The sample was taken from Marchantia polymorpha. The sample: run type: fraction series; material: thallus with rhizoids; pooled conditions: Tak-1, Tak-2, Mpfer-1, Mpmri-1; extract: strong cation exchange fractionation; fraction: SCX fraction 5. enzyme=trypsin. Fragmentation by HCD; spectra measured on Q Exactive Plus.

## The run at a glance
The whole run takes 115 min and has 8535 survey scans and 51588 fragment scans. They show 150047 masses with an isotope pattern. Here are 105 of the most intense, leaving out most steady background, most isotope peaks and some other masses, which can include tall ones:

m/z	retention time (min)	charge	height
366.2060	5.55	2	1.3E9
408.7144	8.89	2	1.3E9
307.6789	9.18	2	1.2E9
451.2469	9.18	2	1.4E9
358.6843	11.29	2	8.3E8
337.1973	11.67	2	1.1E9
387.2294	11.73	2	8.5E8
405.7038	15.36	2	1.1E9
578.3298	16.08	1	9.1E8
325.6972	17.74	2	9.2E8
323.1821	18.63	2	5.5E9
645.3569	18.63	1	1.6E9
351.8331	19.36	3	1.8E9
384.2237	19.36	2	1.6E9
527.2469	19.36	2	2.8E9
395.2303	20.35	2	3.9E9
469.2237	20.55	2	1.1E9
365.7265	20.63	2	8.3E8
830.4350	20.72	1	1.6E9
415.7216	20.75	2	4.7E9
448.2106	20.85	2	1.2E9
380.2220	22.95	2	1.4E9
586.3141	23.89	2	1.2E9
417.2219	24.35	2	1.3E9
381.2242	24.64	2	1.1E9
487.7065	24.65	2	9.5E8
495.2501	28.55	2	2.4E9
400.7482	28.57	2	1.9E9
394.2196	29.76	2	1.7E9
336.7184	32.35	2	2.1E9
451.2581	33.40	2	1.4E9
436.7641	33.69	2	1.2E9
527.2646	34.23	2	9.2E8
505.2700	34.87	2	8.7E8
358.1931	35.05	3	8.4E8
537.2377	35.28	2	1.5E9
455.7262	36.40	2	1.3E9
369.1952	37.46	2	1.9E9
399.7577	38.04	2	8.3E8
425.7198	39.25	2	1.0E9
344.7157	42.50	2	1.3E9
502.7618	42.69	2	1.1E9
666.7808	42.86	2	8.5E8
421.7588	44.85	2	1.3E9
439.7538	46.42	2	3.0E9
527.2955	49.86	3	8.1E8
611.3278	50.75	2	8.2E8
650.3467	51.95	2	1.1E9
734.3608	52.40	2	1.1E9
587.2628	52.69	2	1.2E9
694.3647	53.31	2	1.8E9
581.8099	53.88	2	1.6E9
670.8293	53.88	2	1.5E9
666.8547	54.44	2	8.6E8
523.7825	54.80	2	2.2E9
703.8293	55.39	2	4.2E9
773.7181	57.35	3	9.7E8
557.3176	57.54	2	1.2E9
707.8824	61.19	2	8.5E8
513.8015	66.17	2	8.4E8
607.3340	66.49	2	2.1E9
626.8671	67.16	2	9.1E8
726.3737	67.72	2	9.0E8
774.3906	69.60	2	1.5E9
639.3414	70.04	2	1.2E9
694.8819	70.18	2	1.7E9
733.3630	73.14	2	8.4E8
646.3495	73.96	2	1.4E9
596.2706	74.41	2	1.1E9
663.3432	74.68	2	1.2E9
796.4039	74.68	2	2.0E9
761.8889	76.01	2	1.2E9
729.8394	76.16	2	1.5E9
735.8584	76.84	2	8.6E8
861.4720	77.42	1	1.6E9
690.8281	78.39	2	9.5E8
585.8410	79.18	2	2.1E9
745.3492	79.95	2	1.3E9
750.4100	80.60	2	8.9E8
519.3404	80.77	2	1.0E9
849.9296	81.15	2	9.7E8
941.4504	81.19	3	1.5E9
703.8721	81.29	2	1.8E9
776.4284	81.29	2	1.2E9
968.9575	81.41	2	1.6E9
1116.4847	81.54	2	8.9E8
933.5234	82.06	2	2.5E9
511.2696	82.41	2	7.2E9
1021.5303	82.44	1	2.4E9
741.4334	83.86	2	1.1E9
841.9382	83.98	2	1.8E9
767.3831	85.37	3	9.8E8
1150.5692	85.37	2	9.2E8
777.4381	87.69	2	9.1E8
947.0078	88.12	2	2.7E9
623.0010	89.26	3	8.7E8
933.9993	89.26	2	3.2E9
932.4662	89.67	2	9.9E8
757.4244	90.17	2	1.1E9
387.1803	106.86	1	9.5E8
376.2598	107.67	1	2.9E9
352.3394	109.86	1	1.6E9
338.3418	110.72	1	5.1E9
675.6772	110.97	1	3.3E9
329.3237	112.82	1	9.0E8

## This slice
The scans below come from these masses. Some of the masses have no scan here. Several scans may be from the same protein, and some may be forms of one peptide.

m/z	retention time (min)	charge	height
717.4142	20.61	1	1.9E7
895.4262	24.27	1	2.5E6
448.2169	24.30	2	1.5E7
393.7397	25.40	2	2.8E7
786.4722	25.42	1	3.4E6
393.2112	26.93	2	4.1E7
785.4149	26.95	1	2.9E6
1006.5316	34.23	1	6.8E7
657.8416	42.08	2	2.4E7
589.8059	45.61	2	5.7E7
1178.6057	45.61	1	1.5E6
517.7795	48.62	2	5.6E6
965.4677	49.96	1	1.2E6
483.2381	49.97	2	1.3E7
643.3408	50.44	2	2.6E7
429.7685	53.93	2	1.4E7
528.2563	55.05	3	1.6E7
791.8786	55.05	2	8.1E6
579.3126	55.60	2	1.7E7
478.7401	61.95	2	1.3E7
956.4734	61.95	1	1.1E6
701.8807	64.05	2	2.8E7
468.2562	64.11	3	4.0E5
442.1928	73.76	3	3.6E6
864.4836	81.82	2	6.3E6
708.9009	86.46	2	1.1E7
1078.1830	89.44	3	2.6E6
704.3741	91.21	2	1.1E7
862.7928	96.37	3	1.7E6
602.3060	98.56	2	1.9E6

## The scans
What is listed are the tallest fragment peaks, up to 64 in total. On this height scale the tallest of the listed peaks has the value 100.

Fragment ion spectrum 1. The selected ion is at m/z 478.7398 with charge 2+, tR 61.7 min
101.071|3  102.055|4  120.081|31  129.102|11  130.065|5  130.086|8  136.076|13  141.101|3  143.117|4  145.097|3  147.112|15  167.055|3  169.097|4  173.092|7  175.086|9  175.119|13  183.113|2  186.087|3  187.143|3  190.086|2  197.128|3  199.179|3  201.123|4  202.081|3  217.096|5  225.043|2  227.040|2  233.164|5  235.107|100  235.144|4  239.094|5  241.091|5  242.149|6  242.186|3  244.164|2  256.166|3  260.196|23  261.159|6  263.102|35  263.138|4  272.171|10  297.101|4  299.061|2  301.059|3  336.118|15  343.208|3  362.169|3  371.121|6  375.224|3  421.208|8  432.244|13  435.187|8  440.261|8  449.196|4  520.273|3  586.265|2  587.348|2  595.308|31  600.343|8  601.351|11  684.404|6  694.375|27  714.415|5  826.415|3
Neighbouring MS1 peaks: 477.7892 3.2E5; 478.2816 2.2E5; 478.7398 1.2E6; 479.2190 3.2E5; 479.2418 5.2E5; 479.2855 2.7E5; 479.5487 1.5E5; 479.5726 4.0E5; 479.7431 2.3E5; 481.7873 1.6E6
Ions assigned:
imm. F	120.081
y1-H2O+	129.102
y1-NH3+	130.086
imm. Y	136.076
y1+	147.112
a2+	235.107
internal VY-CO	235.144
y2-H2O+	242.186
y2+	260.196
b2+	263.102
internal VY	263.138
internal YGD	336.118
b3+	362.169
y3+	375.224
y4+	432.244
internal VYGD	435.187
y5+	595.308
y6+	694.375
Call: DFVYGDIK
Reliability: 0.99

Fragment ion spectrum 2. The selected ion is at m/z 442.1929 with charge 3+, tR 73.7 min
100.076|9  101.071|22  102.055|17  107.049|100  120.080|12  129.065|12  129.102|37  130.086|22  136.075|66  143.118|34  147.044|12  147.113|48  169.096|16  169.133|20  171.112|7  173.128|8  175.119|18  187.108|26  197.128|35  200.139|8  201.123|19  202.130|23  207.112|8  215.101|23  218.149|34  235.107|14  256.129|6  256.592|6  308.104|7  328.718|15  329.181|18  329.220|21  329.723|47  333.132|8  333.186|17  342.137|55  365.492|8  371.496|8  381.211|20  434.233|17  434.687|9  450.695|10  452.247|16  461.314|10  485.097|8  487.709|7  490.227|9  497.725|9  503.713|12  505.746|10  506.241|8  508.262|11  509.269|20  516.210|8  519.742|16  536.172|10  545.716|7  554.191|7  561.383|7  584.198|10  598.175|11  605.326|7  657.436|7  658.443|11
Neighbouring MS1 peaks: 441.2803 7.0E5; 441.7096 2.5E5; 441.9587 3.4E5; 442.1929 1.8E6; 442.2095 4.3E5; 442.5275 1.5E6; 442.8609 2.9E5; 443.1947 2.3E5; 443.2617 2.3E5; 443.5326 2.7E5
Ions assigned: no assignments
Call: no reliable match

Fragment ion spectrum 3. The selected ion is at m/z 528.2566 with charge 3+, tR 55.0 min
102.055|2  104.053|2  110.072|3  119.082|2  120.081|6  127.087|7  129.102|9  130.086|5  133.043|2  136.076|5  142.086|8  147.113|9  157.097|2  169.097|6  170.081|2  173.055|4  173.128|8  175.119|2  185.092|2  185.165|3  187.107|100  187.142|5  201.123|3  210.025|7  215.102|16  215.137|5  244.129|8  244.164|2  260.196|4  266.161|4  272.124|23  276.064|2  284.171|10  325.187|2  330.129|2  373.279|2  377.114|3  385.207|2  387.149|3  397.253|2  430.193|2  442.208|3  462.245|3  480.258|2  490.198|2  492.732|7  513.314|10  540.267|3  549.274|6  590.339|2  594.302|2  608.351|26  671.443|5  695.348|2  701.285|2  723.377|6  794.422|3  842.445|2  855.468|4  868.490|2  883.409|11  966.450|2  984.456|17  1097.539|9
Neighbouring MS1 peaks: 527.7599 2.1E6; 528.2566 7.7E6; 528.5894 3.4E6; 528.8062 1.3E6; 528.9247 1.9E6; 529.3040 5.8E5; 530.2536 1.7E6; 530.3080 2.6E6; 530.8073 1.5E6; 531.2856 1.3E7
Ions assigned:
imm. H	110.072
y1-H2O+	129.102
y1-NH3+	130.086
imm. C(cam)	133.043
y1+	147.113
internal GV	157.097
internal DG	173.055
a2+	187.107
internal LT-CO	187.142
b2+	215.102
internal LT	215.137
y2-H2O+	266.161
internal VDG	272.124
internal C(+57.02)D	276.064
y2+	284.171
internal PNI	325.187
b3+	330.129
internal TC(+57.02)D	377.114
internal DGVL	385.207
b4+	387.149
y3+	397.253
y7++	442.208
internal PNIH	462.245
internal LTC(+57.02)D	490.198
y8++	492.732
y9-H2O++	540.267
y9++	549.274
y5+	608.351
y6+	723.377
y7+	883.409
y8-H2O+	966.450
y8+	984.456
y9+	1097.539
Call: DVDGVLTC(+57.02)DPNIHK
Reliability: 0.99

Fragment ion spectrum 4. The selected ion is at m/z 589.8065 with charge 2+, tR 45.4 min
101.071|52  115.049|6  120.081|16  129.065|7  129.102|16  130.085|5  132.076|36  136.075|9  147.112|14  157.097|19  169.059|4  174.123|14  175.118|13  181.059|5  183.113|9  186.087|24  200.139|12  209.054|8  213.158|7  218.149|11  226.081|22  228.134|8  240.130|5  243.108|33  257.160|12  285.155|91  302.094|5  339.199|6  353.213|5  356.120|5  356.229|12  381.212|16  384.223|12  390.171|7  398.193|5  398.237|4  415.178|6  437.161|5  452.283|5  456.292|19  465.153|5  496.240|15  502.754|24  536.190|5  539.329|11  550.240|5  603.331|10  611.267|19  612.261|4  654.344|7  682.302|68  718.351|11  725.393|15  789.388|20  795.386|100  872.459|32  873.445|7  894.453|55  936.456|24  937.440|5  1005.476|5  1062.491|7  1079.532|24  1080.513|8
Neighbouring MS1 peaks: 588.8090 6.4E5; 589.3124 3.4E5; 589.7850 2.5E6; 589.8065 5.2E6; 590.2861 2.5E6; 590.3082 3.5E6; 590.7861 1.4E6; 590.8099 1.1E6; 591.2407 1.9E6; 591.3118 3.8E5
Ions assigned:
imm. Q	101.071
a2+	129.102
y1-NH3+	130.085
imm. Y	136.075
y1+	147.112
b2+	157.097
internal GQ	186.087
y2-H2O+	200.139
internal VL	213.158
y2+	218.149
internal QV	228.134
a3+	257.160
b3+	285.155
a4+	356.229
y3+	381.212
b4+	384.223
y7++	398.193
internal GQVL	398.237
internal LADD	415.178
y4+	496.240
y9-H2O++	502.754
y5+	611.267
y6+	682.302
y7+	795.386
y8+	894.453
y10+	1079.532
Call: VGQVLADDYAK
Reliability: 0.99

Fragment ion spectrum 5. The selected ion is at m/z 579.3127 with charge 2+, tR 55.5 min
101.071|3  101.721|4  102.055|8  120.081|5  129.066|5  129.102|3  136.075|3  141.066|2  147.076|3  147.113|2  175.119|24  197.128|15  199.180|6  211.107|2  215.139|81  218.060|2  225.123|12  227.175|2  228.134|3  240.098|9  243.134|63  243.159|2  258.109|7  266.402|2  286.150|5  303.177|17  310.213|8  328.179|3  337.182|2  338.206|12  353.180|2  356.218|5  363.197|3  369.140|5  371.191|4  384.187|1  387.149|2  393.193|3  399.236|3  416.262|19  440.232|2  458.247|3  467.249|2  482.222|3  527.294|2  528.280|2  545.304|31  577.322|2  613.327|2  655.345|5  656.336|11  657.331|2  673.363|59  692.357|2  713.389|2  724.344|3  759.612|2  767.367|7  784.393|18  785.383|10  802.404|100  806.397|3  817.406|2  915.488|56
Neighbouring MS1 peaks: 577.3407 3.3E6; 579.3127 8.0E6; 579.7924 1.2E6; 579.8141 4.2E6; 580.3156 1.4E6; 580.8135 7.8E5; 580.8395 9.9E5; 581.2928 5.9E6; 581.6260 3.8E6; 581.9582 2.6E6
Ions assigned:
imm. Q	101.071
a1+	102.055
y1+	175.119
internal LI-CO	199.180
a2+	215.139
b2-H2O+	225.123
internal LI	227.175
internal EQ-H2O	240.098
b2+	243.134
internal EQ	258.109
y2-NH3+	286.150
y2+	303.177
y5-H2O++	328.179
y5++	337.182
b3-H2O+	338.206
internal IEQ-H2O	353.180
b3+	356.218
internal EQE-H2O	369.140
internal IEQ	371.191
internal EQE	387.149
y6-NH3++	393.193
y3-NH3+	399.236
y3+	416.262
y7++	458.247
b4-H2O+	467.249
y4-H2O+	527.294
y4-NH3+	528.280
y4+	545.304
y5-H2O+	655.345
y5-NH3+	656.336
y5+	673.363
b6-H2O+	724.344
y6-H2O+	784.393
y6-NH3+	785.383
y6+	802.404
y7+	915.488
Call: ELIEQELQR
Reliability: 0.99

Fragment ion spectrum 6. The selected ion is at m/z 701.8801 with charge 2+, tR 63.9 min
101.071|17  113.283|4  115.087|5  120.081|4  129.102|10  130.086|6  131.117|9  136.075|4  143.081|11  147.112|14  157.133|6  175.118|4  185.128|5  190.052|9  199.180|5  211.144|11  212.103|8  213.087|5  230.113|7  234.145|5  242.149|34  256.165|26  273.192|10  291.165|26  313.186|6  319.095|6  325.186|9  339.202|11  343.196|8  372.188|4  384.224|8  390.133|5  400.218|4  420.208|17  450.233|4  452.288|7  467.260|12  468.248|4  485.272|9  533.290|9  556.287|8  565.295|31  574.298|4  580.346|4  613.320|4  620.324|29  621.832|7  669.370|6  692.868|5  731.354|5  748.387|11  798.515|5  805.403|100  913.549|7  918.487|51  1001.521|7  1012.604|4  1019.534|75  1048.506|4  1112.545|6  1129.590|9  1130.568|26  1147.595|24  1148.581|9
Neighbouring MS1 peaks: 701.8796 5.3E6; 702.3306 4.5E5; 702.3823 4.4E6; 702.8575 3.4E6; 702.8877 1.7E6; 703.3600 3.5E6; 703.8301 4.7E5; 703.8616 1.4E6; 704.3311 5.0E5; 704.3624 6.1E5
Ions assigned:
imm. Q	101.071
a2+	115.087
y1-H2O+	129.102
y1-NH3+	130.086
b2+	143.081
y1+	147.112
internal AI-CO	157.133
internal AI	185.128
internal QT-H2O	212.103
internal QT	230.113
y2+	234.145
internal IQ	242.149
b3+	256.165
y3+	291.165
internal AIQ	313.186
internal IQT-H2O	325.186
internal IQT	343.196
b4+	384.224
internal QTLG	400.218
y4+	420.208
b5-H2O+	467.260
b5-NH3+	468.248
b5+	485.272
y5+	533.290
y11-H2O++	565.295
y11++	574.298
b6-H2O+	580.346
y6+	620.324
y12-H2O++	621.832
prec-H2O++	692.868
y7-NH3+	731.354
y7+	748.387
y8+	805.403
y9+	918.487
y10-H2O+	1001.521
y10+	1019.534
y11-H2O+	1129.590
y11-NH3+	1130.568
y11+	1147.595
Call: AAIQTLGQSLEGSK
Reliability: 0.99

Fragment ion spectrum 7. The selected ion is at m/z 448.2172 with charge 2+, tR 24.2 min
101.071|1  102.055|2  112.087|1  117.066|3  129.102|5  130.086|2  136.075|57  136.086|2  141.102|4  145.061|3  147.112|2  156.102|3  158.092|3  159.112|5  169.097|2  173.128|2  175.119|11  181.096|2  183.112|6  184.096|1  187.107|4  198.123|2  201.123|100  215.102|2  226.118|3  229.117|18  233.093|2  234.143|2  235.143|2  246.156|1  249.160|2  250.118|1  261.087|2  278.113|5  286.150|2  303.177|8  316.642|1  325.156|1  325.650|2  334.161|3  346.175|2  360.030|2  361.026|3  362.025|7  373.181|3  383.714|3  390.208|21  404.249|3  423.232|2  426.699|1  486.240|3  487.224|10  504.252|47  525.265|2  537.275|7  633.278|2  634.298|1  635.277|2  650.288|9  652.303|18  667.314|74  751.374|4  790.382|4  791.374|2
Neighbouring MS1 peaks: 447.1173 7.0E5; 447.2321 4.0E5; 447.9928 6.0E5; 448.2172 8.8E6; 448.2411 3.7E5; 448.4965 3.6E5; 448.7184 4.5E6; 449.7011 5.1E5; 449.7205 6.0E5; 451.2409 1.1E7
Ions assigned:
imm. R-NH3	112.087
internal SG-CO	117.066
imm. Y	136.075
internal SG	145.061
y1-NH3+	158.092
y1+	175.119
a2+	201.123
b2+	229.117
y2+	246.156
internal YN-CO	250.118
internal YN	278.113
y3-NH3+	286.150
y3+	303.177
y6-H2O++	325.156
y6-NH3++	325.650
y6++	334.161
y4-NH3+	373.181
y4+	390.208
y5-H2O+	486.240
y5-NH3+	487.224
y5+	504.252
y6+	667.314
Call: DLYNSGAR
Reliability: 0.99

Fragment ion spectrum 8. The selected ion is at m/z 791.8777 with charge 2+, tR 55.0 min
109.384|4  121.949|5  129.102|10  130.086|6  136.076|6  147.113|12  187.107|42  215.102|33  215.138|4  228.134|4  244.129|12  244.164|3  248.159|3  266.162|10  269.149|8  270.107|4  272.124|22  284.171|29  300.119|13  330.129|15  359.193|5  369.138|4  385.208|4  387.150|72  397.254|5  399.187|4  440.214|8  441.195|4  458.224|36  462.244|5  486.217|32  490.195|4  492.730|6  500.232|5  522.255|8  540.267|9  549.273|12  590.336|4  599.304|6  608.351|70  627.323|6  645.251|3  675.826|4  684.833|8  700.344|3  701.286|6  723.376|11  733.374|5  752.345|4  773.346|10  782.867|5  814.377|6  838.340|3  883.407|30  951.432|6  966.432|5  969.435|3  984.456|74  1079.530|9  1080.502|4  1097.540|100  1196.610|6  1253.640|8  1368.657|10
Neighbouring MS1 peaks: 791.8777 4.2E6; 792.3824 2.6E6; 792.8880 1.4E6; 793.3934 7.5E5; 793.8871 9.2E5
Same neutral mass as scan 3, in a different charge state and at about the same time. Shared peaks include that scan's y3+, y5+, y6+, y7+, y8+, y8++, y9+ and y9++.
Ions assigned:
y1-H2O+	129.102
y1-NH3+	130.086
y1+	147.113
a2+	187.107
b2+	215.102
internal LT	215.138
internal NI	228.134
y2-H2O+	266.162
internal VDG	272.124
y2+	284.171
b3+	330.129
b4-H2O+	369.138
internal DGVL	385.208
b4+	387.150
y3+	397.254
internal DPNI	440.214
a5+	458.224
internal PNIH	462.244
b5+	486.217
internal LTC(+57.02)D	490.195
y8++	492.730
y9-H2O++	540.267
y9++	549.273
b6+	599.304
y5+	608.351
y11++	627.323
y12-H2O++	675.826
y12++	684.833
b7+	700.344
y6+	723.376
prec-H2O++	782.867
y7+	883.407
y8+	984.456
y9-H2O+	1079.530
y9-NH3+	1080.502
y9+	1097.540
y10+	1196.610
y11+	1253.640
y12+	1368.657
Call: DVDGVLTC(+57.02)DPNIHK
Reliability: 0.99

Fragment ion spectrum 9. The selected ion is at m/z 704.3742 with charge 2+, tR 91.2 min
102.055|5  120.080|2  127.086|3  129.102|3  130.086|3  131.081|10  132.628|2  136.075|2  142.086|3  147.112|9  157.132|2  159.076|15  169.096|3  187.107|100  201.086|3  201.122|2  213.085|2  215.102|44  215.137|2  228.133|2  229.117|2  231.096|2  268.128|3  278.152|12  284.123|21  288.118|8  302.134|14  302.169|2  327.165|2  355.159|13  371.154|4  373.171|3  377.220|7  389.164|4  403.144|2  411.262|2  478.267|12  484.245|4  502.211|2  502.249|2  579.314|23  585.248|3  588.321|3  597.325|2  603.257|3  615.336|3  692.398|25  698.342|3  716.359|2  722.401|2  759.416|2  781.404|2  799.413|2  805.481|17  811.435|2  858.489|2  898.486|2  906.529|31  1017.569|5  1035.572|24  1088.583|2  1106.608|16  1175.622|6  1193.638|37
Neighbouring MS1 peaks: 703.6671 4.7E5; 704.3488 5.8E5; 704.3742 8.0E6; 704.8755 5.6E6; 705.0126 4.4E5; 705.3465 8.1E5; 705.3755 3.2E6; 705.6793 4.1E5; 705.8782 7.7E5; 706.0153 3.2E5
Ions assigned:
imm. E	102.055
y1-H2O+	129.102
y1-NH3+	130.086
internal SA-CO	131.081
y1+	147.112
internal SA	159.076
a2+	187.107
internal AE	201.086
internal TV	201.122
internal ET-H2O	213.085
b2+	215.102
internal TL	215.137
internal ET	231.096
y2+	278.152
b3-H2O+	284.123
internal SAE	288.118
b3+	302.134
internal TTV	302.169
b4-H2O+	355.159
b4+	373.171
y3+	377.220
internal SAET	389.164
y4+	478.267
b5+	502.211
y5+	579.314
b6-H2O+	585.248
y11-H2O++	588.321
y11++	597.325
b6+	603.257
y6+	692.398
y7+	805.481
y8+	906.529
y9-H2O+	1017.569
y9+	1035.572
y10+	1106.608
y11-H2O+	1175.622
y11+	1193.638
Call: DVSAETLLTTVMK
Reliability: 0.99

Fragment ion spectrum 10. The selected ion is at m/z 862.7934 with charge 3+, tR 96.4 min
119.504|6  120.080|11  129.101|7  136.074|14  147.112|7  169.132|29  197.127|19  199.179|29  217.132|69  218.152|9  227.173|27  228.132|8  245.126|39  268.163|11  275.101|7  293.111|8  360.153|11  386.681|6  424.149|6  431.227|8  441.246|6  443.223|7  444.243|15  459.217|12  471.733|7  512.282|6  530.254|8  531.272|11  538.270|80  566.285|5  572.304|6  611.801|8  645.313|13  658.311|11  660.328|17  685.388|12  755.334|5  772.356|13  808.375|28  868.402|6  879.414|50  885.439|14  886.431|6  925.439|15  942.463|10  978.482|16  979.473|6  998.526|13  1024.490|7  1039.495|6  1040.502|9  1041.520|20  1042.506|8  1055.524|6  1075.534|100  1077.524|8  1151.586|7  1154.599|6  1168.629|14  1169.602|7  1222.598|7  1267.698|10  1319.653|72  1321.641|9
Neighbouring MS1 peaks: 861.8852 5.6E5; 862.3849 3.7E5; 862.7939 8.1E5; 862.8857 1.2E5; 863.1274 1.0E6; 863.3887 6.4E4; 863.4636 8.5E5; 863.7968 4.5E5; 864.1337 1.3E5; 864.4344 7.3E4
Ions assigned:
imm. F	120.080
y1-H2O+	129.101
imm. Y	136.074
y1+	147.112
internal VP-CO	169.132
internal VP	197.127
a2+	199.179
internal PF-CO	217.132
y2+	218.152
b2+	227.173
internal NL	228.132
internal PF	245.126
internal PVA	268.163
internal PDF	360.153
internal PVAY	431.227
internal VPFP	441.246
y4+	444.243
internal PDFV	459.217
internal PFPVA	512.282
internal PDFVA	530.254
y5+	531.272
y10++	538.270
y11++	611.801
y6+	645.313
internal PDFVAQ	658.311
y12++	660.328
b6+	685.388
y7+	808.375
y8+	879.414
y9+	978.482
b9+	998.526
y10+	1075.534
b11-NH3+	1151.586
b11+	1168.629
y11+	1222.598
b12+	1267.698
y12+	1319.653
Call: ILPDFVAQNLGVPFPVAYNSPEAK
Reliability: 0.99

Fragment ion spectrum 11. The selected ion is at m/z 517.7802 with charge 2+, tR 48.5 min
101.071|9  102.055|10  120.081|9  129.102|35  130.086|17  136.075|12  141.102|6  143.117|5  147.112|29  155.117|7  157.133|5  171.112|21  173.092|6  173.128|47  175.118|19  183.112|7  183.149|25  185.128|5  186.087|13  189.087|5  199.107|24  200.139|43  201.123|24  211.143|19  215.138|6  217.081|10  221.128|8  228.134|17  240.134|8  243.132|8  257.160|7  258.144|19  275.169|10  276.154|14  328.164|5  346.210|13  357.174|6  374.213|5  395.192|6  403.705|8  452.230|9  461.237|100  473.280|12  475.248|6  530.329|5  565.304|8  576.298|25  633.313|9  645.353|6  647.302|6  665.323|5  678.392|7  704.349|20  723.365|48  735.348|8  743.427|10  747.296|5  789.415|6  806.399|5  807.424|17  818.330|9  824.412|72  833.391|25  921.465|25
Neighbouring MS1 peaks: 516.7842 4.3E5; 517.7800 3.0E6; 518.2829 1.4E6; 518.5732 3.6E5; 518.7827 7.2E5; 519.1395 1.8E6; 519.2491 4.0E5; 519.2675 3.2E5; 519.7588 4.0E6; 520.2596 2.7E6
Ions assigned:
imm. Q	101.071
imm. E	102.055
imm. F	120.081
y1-H2O+	129.102
y1-NH3+	130.086
y1+	147.112
internal PT-CO	171.112
a2+	183.149
internal PT	199.107
b2+	211.143
y2-H2O+	257.160
y2-NH3+	258.144
y2+	275.169
y3+	346.210
y7-H2O++	403.705
y8-H2O++	452.230
y8++	461.237
y4+	475.248
y5+	576.298
internal PTFTEA	647.302
y6+	723.365
y7-H2O+	806.399
y7+	824.412
y8+	921.465
Call: LPTFTEAQK
Reliability: 0.99

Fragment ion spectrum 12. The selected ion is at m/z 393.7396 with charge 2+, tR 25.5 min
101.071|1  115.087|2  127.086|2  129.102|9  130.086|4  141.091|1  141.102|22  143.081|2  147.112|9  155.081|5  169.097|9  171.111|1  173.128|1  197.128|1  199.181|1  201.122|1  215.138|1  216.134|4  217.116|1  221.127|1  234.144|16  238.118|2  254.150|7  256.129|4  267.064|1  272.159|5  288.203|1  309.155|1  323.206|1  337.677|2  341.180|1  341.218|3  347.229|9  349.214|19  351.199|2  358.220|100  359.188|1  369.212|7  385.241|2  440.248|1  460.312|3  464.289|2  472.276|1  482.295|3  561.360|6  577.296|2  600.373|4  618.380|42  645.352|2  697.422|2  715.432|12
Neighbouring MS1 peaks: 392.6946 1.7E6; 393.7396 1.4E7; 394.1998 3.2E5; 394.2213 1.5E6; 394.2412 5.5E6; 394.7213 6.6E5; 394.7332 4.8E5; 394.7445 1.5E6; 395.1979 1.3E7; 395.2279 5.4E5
Ions assigned:
internal PG-CO	127.086
y1-H2O+	129.102
y1-NH3+	130.086
a2+	141.102
y1+	147.112
internal PG	155.081
b2+	169.097
internal IS-CO	173.128
internal TI-H2O	197.128
internal IS	201.122
internal TI	215.138
y2-H2O+	216.134
y2-NH3+	217.116
y2+	234.144
internal PGT-H2O	238.118
internal GTI-H2O	254.150
internal PGT	256.129
internal GTI	272.159
b4-H2O+	309.155
y3+	347.229
y7-H2O++	349.214
y7++	358.220
internal PGTI	369.212
internal GTII	385.241
b5+	440.248
y4+	460.312
internal PGTII	482.295
y5+	561.360
y6-H2O+	600.373
y6+	618.380
y7-H2O+	697.422
y7+	715.432
Call: APGTIISK
Reliability: 0.99

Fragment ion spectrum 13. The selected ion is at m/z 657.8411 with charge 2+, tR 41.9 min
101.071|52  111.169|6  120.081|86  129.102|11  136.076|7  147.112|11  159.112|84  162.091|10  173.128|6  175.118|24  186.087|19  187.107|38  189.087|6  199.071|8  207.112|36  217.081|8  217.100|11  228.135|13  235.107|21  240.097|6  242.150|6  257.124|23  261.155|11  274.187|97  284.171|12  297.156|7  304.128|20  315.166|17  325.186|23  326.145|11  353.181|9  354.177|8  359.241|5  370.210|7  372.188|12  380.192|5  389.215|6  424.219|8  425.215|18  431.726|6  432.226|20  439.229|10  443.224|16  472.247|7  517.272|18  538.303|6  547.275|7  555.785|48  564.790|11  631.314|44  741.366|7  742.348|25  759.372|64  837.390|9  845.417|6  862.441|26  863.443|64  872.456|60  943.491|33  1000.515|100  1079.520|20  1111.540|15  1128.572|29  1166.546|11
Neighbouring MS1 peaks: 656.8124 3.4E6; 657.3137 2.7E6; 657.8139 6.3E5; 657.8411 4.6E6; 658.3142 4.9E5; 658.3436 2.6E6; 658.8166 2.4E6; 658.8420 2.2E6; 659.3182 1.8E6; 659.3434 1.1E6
Ions assigned:
imm. Q	101.071
a2+	159.112
y1+	175.118
internal QG	186.087
b2+	187.107
internal VQ	228.135
internal IQ	242.150
internal QGA	257.124
y2+	274.187
b3-H2O+	297.156
b3+	315.166
b4-H2O+	354.177
internal QGAI	370.210
b4+	372.188
y7++	380.192
y3+	389.215
b5-H2O+	425.215
b5+	443.224
y9++	472.247
y5+	517.272
y11-H2O++	555.785
y11++	564.790
y6+	631.314
y7-H2O+	741.366
y7-NH3+	742.348
y7+	759.372
y8+	872.456
y9+	943.491
y10+	1000.515
y11-NH3+	1111.540
y11+	1128.572
Call: SVQGAIQNGADVR
Reliability: 0.99

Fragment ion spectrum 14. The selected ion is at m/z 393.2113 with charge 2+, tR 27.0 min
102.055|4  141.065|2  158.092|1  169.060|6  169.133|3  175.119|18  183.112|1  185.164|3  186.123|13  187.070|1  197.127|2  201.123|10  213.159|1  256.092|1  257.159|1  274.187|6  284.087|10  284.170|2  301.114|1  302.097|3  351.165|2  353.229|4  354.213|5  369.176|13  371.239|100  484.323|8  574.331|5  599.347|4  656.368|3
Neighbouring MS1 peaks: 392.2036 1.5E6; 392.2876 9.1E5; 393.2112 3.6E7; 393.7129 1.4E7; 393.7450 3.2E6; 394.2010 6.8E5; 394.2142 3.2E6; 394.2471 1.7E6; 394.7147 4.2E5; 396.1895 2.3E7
Ions assigned:
a1+	102.055
y1-NH3+	158.092
b2-H2O+	169.060
internal PV-CO	169.133
y1+	175.119
b2+	187.070
internal PV	197.127
y2-NH3+	257.159
y2+	274.187
b3-H2O+	284.087
b3+	302.097
y3-H2O+	353.229
y3-NH3+	354.213
y3+	371.239
y4+	484.323
y5+	599.347
y6+	656.368
Call: EGDIPVR
Reliability: 0.99

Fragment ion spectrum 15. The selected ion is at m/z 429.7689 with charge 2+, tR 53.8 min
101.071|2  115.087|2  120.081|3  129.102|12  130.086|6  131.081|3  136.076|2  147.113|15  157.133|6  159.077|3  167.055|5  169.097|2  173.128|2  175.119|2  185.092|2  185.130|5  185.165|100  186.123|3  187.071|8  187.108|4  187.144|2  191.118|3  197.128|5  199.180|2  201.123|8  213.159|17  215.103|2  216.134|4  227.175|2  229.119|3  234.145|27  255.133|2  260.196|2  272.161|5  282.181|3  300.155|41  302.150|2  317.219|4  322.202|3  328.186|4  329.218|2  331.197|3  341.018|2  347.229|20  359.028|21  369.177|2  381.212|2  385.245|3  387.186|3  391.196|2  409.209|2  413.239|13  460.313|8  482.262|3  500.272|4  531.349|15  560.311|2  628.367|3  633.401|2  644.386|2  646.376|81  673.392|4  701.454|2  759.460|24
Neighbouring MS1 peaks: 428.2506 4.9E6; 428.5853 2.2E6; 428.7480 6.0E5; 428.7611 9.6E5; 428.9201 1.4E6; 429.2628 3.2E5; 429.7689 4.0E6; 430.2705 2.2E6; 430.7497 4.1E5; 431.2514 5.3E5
Ions assigned:
y1-H2O+	129.102
y1-NH3+	130.086
y1+	147.113
internal AL-CO	157.133
internal DA-CO	159.077
internal LS-CO	173.128
internal AL	185.130
a2+	185.165
internal DA	187.071
internal LL-CO	199.180
internal LS	201.123
b2+	213.159
y2-H2O+	216.134
internal LL	227.175
internal ID	229.119
y2+	234.145
internal IDA	300.155
b3+	328.186
y3-H2O+	329.218
y3+	347.229
b4-H2O+	381.212
internal ALLS	385.245
internal IDAL	413.239
y4+	460.313
y5+	531.349
y6-H2O+	628.367
y6+	646.376
y7+	759.460
Call: VIDALLSK
Reliability: 0.99

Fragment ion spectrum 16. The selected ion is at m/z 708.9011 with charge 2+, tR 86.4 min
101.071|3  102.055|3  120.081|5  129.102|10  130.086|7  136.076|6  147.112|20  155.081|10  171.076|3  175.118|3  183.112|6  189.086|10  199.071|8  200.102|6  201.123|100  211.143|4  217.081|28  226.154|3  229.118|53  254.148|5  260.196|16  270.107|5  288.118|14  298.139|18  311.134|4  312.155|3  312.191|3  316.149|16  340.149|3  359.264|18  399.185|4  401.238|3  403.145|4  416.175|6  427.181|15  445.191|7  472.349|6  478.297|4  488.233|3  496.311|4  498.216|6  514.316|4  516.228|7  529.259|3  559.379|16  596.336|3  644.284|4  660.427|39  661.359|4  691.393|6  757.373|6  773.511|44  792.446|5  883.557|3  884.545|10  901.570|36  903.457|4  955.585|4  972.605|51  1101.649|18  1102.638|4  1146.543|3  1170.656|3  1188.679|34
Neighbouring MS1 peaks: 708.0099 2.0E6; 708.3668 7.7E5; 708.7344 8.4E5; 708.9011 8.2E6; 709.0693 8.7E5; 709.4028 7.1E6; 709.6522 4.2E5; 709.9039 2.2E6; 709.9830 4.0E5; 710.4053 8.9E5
Ions assigned:
imm. Q	101.071
imm. E	102.055
y1-H2O+	129.102
y1-NH3+	130.086
y1+	147.112
internal TS-H2O	171.076
internal TS	189.086
internal SE-H2O	199.071
internal AQ	200.102
a2+	201.123
internal SE	217.081
b2+	229.118
y2+	260.196
internal SEA-H2O	270.107
internal SEA	288.118
b3-H2O+	298.139
b3+	316.149
y3+	359.264
internal TSIV	401.238
internal SEAQ	416.175
b4-H2O+	427.181
b4+	445.191
y4+	472.349
y9-NH3++	478.297
a5+	488.233
b5-H2O+	498.216
b5+	516.228
y5+	559.379
b6+	644.284
y6+	660.427
b7+	757.373
y7+	773.511
y8-H2O+	883.557
y8-NH3+	884.545
y8+	901.570
y9-NH3+	955.585
y9+	972.605
y10+	1101.649
y11+	1188.679
Call: DLSEAQLTSIVLK
Reliability: 0.99

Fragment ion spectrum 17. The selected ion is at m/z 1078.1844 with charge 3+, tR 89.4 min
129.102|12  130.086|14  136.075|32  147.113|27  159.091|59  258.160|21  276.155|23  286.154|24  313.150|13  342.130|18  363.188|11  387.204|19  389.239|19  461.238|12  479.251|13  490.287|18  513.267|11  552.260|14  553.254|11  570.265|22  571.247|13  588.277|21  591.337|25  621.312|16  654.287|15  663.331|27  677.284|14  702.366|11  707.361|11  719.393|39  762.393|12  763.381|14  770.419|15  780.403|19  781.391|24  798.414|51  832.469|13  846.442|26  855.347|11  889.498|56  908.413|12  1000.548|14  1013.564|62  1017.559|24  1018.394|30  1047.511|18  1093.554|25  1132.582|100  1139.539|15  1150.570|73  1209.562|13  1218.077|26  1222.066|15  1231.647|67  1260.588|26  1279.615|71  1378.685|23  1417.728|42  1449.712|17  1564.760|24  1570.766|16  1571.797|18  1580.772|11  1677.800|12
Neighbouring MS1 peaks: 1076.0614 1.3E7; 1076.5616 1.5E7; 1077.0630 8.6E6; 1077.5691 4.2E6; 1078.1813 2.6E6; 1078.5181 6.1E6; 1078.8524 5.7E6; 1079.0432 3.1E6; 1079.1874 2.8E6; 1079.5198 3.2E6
Ions assigned:
y1-H2O+	129.102
y1-NH3+	130.086
imm. Y	136.075
y1+	147.113
imm. W	159.091
a2+	258.160
y2+	276.155
b2+	286.154
internal PSQ	313.150
internal PED	342.130
b3+	387.204
y3+	389.239
y4+	490.287
b5-H2O+	570.265
b5-NH3+	571.247
b5+	588.277
y5+	591.337
internal PSQSNY	677.284
y6-NH3+	702.366
y6+	719.393
a7+	770.419
b7-H2O+	780.403
b7-NH3+	781.391
b7+	798.414
y7+	832.469
y8+	889.498
y9+	1017.559
y18++	1047.511
y10+	1132.582
b10+	1139.539
y21-NH3++	1209.562
y21++	1218.077
y11+	1231.647
y12+	1417.728
y14-NH3+	1677.800
Call: WVTSNPLPEDPSQSNYWVDQGIQTTIEK
Reliability: 0.99
Another precursor seems to contribute: LTYTLDAVEGPFSVGTDGSVK [z=2] - b4+ 479.251, y7+ 663.331, b6+ 707.361, y8+ 762.393, y11+ 1093.554, y12+ 1150.570, y13+ 1279.615, y14+ 1378.685, y15+ 1449.712

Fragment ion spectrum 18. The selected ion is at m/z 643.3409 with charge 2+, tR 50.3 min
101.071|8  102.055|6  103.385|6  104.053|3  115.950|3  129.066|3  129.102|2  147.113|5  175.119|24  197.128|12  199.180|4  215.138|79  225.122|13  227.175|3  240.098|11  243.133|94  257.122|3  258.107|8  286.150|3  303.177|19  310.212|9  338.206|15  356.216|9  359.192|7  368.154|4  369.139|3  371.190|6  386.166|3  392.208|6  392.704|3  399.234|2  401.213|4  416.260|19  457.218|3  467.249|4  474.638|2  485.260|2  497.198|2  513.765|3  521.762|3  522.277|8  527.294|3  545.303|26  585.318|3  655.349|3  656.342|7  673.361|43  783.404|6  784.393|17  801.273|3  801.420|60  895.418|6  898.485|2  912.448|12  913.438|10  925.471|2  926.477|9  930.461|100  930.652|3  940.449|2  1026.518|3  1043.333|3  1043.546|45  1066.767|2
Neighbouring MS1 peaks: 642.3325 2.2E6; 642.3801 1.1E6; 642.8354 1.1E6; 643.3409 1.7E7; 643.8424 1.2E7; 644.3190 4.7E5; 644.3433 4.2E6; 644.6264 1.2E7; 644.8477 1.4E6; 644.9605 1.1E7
Ions assigned:
imm. Q	101.071
a1+	102.055
y1+	175.119
internal LI-CO	199.180
a2+	215.138
b2-H2O+	225.122
internal LI	227.175
internal EQ-H2O	240.098
b2+	243.133
internal QQ	257.122
internal EQ	258.107
y2-NH3+	286.150
y2+	303.177
b3-H2O+	338.206
b3+	356.216
internal EQQ-H2O	368.154
internal IEQ	371.190
internal EQQ	386.166
y6-H2O++	392.208
y6-NH3++	392.704
y3-NH3+	399.234
y6++	401.213
y3+	416.260
y7-NH3++	457.218
b4-H2O+	467.249
b4+	485.260
y8-NH3++	513.765
y8++	522.277
y4-H2O+	527.294
y4+	545.303
y5-H2O+	655.349
y5+	673.361
y6-H2O+	783.404
y6-NH3+	784.393
y6+	801.420
y7-H2O+	912.448
y7-NH3+	913.438
y7+	930.461
y8-NH3+	1026.518
y8+	1043.546
Call: ELIEQQELQR
Reliability: 0.99

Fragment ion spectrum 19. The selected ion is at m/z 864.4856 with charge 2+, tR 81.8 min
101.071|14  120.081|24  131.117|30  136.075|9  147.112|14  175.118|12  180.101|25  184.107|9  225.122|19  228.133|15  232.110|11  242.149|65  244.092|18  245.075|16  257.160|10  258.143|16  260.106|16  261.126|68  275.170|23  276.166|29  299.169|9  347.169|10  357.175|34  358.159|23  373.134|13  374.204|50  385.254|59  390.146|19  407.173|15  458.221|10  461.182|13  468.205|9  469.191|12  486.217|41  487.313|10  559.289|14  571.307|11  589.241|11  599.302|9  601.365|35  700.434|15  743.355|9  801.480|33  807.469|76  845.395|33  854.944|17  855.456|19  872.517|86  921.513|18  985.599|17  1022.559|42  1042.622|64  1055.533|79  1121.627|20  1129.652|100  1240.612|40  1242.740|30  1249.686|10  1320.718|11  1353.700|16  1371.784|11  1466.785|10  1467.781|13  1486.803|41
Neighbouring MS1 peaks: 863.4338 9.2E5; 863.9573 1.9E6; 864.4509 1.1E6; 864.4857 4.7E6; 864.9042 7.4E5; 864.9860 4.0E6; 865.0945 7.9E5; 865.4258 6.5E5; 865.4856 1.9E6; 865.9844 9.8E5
Ions assigned:
imm. Q	101.071
y1+	147.112
b2-NH3+	225.122
internal NL	228.133
b2+	242.149
internal QD	244.092
internal DE	245.075
y2-H2O+	257.160
y2-NH3+	258.143
y2+	275.170
b3+	357.175
internal DEL	358.159
internal QDE	373.134
a4+	458.221
b4-H2O+	468.205
b4-NH3+	469.191
b4+	486.217
a5+	571.307
b5+	599.302
y5+	601.365
y6+	700.434
b7+	743.355
y7+	801.480
y8+	872.517
y9+	985.599
y10+	1042.622
y11+	1129.652
y12+	1242.740
y13+	1371.784
y14+	1486.803
Call: LQDELSGIATVNLVQK
Reliability: 0.90
Another precursor seems to contribute: QMFAQVTNPPIDPIR [z=2] - y1+ 175.118, b2+ 260.106, y3+ 385.254, b3+ 407.173, y7+ 807.469, y8+ 921.513, y9+ 1022.559, y10+ 1121.627, y11+ 1249.686, y12+ 1320.718, y13+ 1467.781

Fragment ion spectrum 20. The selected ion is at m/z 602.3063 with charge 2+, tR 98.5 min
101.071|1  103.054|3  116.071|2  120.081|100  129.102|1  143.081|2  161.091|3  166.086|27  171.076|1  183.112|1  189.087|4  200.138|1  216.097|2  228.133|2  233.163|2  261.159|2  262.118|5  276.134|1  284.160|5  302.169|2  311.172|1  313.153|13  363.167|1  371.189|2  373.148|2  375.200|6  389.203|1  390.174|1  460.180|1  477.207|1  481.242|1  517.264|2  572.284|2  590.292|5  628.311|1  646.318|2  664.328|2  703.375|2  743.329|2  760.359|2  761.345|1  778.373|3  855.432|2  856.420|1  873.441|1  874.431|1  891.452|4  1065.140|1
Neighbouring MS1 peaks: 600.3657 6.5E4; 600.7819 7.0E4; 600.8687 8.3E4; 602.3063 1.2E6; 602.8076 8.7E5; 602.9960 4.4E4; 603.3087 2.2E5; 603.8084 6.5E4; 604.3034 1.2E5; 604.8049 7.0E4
Ions assigned:
imm. Q	101.071
imm. F	120.081
a2+	161.091
y1+	166.086
b2-H2O+	171.076
b2+	189.087
internal NL-CO	200.138
internal SQ	216.097
internal NL	228.133
internal LF-CO	233.163
internal LF	261.159
internal FN	262.118
internal QF	276.134
b3-H2O+	284.160
b3+	302.169
y2+	313.153
internal SQF	363.167
b4-H2O+	371.189
internal FNL	375.200
b4+	389.203
internal QFN	390.174
internal SQFN	477.207
b5+	517.264
b6-H2O+	646.318
b6+	664.328
b7-H2O+	760.359
b7-NH3+	761.345
b7+	778.373
b8-H2O+	873.441
b8-NH3+	874.431
b8+	891.452
Call: STLSQFNLFF
Reliability: 0.99

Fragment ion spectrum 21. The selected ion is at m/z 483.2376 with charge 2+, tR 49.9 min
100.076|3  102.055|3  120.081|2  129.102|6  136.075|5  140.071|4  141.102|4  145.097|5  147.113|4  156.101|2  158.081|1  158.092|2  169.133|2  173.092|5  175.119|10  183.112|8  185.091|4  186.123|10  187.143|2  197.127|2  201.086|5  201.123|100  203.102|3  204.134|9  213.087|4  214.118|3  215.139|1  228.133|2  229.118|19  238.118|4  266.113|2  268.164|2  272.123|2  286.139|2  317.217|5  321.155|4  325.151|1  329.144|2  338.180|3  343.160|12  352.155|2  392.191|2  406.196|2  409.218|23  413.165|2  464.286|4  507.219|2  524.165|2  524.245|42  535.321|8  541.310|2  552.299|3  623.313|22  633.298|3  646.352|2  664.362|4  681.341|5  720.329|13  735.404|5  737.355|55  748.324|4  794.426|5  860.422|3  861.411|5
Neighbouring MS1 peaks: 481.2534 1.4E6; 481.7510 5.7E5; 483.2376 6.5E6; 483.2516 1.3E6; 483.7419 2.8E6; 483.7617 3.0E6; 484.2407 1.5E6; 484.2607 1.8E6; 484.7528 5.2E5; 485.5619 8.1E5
Ions assigned:
imm. Y	136.075
y1-NH3+	158.092
y1+	175.119
internal NV-CO	186.123
a2+	201.123
internal NV	214.118
internal LN	228.133
b2+	229.118
internal VDA	286.139
y2-NH3+	321.155
b3-H2O+	325.151
internal NVD	329.144
y2+	338.180
b3+	343.160
y3-NH3+	392.191
y3+	409.218
y4-NH3+	507.219
y4+	524.245
y5+	623.313
y6-NH3+	720.329
y6+	737.355
Call: DLNVDAYR
Reliability: 0.99

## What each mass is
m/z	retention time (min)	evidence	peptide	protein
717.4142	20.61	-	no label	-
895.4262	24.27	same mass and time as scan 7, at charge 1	DLYNSGAR	SGNH hydrolase-type esterase domain-containing protein (A0A176VW76)
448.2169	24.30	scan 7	DLYNSGAR	SGNH hydrolase-type esterase domain-containing protein (A0A176VW76)
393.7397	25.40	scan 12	APGTIISK	aspartate kinase (A0A176WGT5)
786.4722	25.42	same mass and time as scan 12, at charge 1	APGTIISK	aspartate kinase (A0A176WGT5)
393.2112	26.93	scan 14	EGDIPVR	aspartate kinase (A0A176WGT5)
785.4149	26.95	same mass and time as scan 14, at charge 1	EGDIPVR	aspartate kinase (A0A176WGT5)
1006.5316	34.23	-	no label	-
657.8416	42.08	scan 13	SVQGAIQNGADVR	Beta-glucosidase (A0A176W777)
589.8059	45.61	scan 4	VGQVLADDYAK	aspartate kinase (A0A176WGT5)
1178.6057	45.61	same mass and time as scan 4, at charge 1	VGQVLADDYAK	aspartate kinase (A0A176WGT5)
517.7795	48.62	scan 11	LPTFTEAQK	Beta-glucosidase (A0A176W777)
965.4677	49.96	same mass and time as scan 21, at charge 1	DLNVDAYR	Beta-glucosidase (A0A176W777)
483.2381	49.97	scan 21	DLNVDAYR	Beta-glucosidase (A0A176W777)
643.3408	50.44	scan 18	ELIEQQELQR	aspartate kinase (A0A176WGT5)
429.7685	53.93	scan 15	VIDALLSK	Beta-glucosidase (A0A176W777)
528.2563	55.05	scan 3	DVDGVLTC(+57.02)DPNIHK	aspartate kinase (A0A176WGT5)
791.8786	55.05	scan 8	DVDGVLTC(+57.02)DPNIHK	aspartate kinase (A0A176WGT5)
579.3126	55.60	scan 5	ELIEQELQR	a variant or close relative of aspartate kinase (A0A176WGT5)
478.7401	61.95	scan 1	DFVYGDIK	SGNH hydrolase-type esterase domain-containing protein (A0A176VW76)
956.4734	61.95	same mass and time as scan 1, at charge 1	DFVYGDIK	SGNH hydrolase-type esterase domain-containing protein (A0A176VW76)
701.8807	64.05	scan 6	AAIQTLGQSLEGSK	SGNH hydrolase-type esterase domain-containing protein (A0A176VW76)
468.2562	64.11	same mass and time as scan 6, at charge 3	AAIQTLGQSLEGSK	SGNH hydrolase-type esterase domain-containing protein (A0A176VW76)
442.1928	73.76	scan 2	no label	-
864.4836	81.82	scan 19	LQDELSGIATVNLVQK	aspartate kinase (A0A176WGT5)
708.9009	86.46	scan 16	DLSEAQLTSIVLK	aspartate kinase (A0A176WGT5)
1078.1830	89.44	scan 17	WVTSNPLPEDPSQSNYWVDQGIQTTIEK	Beta-glucosidase (A0A176W777)
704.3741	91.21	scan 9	DVSAETLLTTVMK	aspartate kinase (A0A176WGT5)
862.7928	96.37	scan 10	ILPDFVAQNLGVPFPVAYNSPEAK	SGNH hydrolase-type esterase domain-containing protein (A0A176VW76)
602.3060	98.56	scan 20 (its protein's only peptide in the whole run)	STLSQFNLFF	Expp1 protein (A0A176VWZ5) (rests on one peptide)

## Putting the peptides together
- Scans 1, 6, 7 and 10: 4 peptides of SGNH hydrolase-type esterase domain-containing protein (AXG93_1163s1030, A0A176VW76). These scans cover residues 67-74, 85-108, 212-219 and 264-277 of its 363 residues.
- Scans 3, 4, 5, 8, 9, 12, 14, 16, 18 and 19: 9 peptides of aspartate kinase (AXG93_3415s1120, A0A176WGT5) or of its close relatives.
- Scans 11, 13, 15, 17 and 21: 5 peptides of Beta-glucosidase (AXG93_115s1620, A0A176W777). These scans cover residues 139-146, 174-181, 355-363, 382-409 and 481-493 of its 561 residues.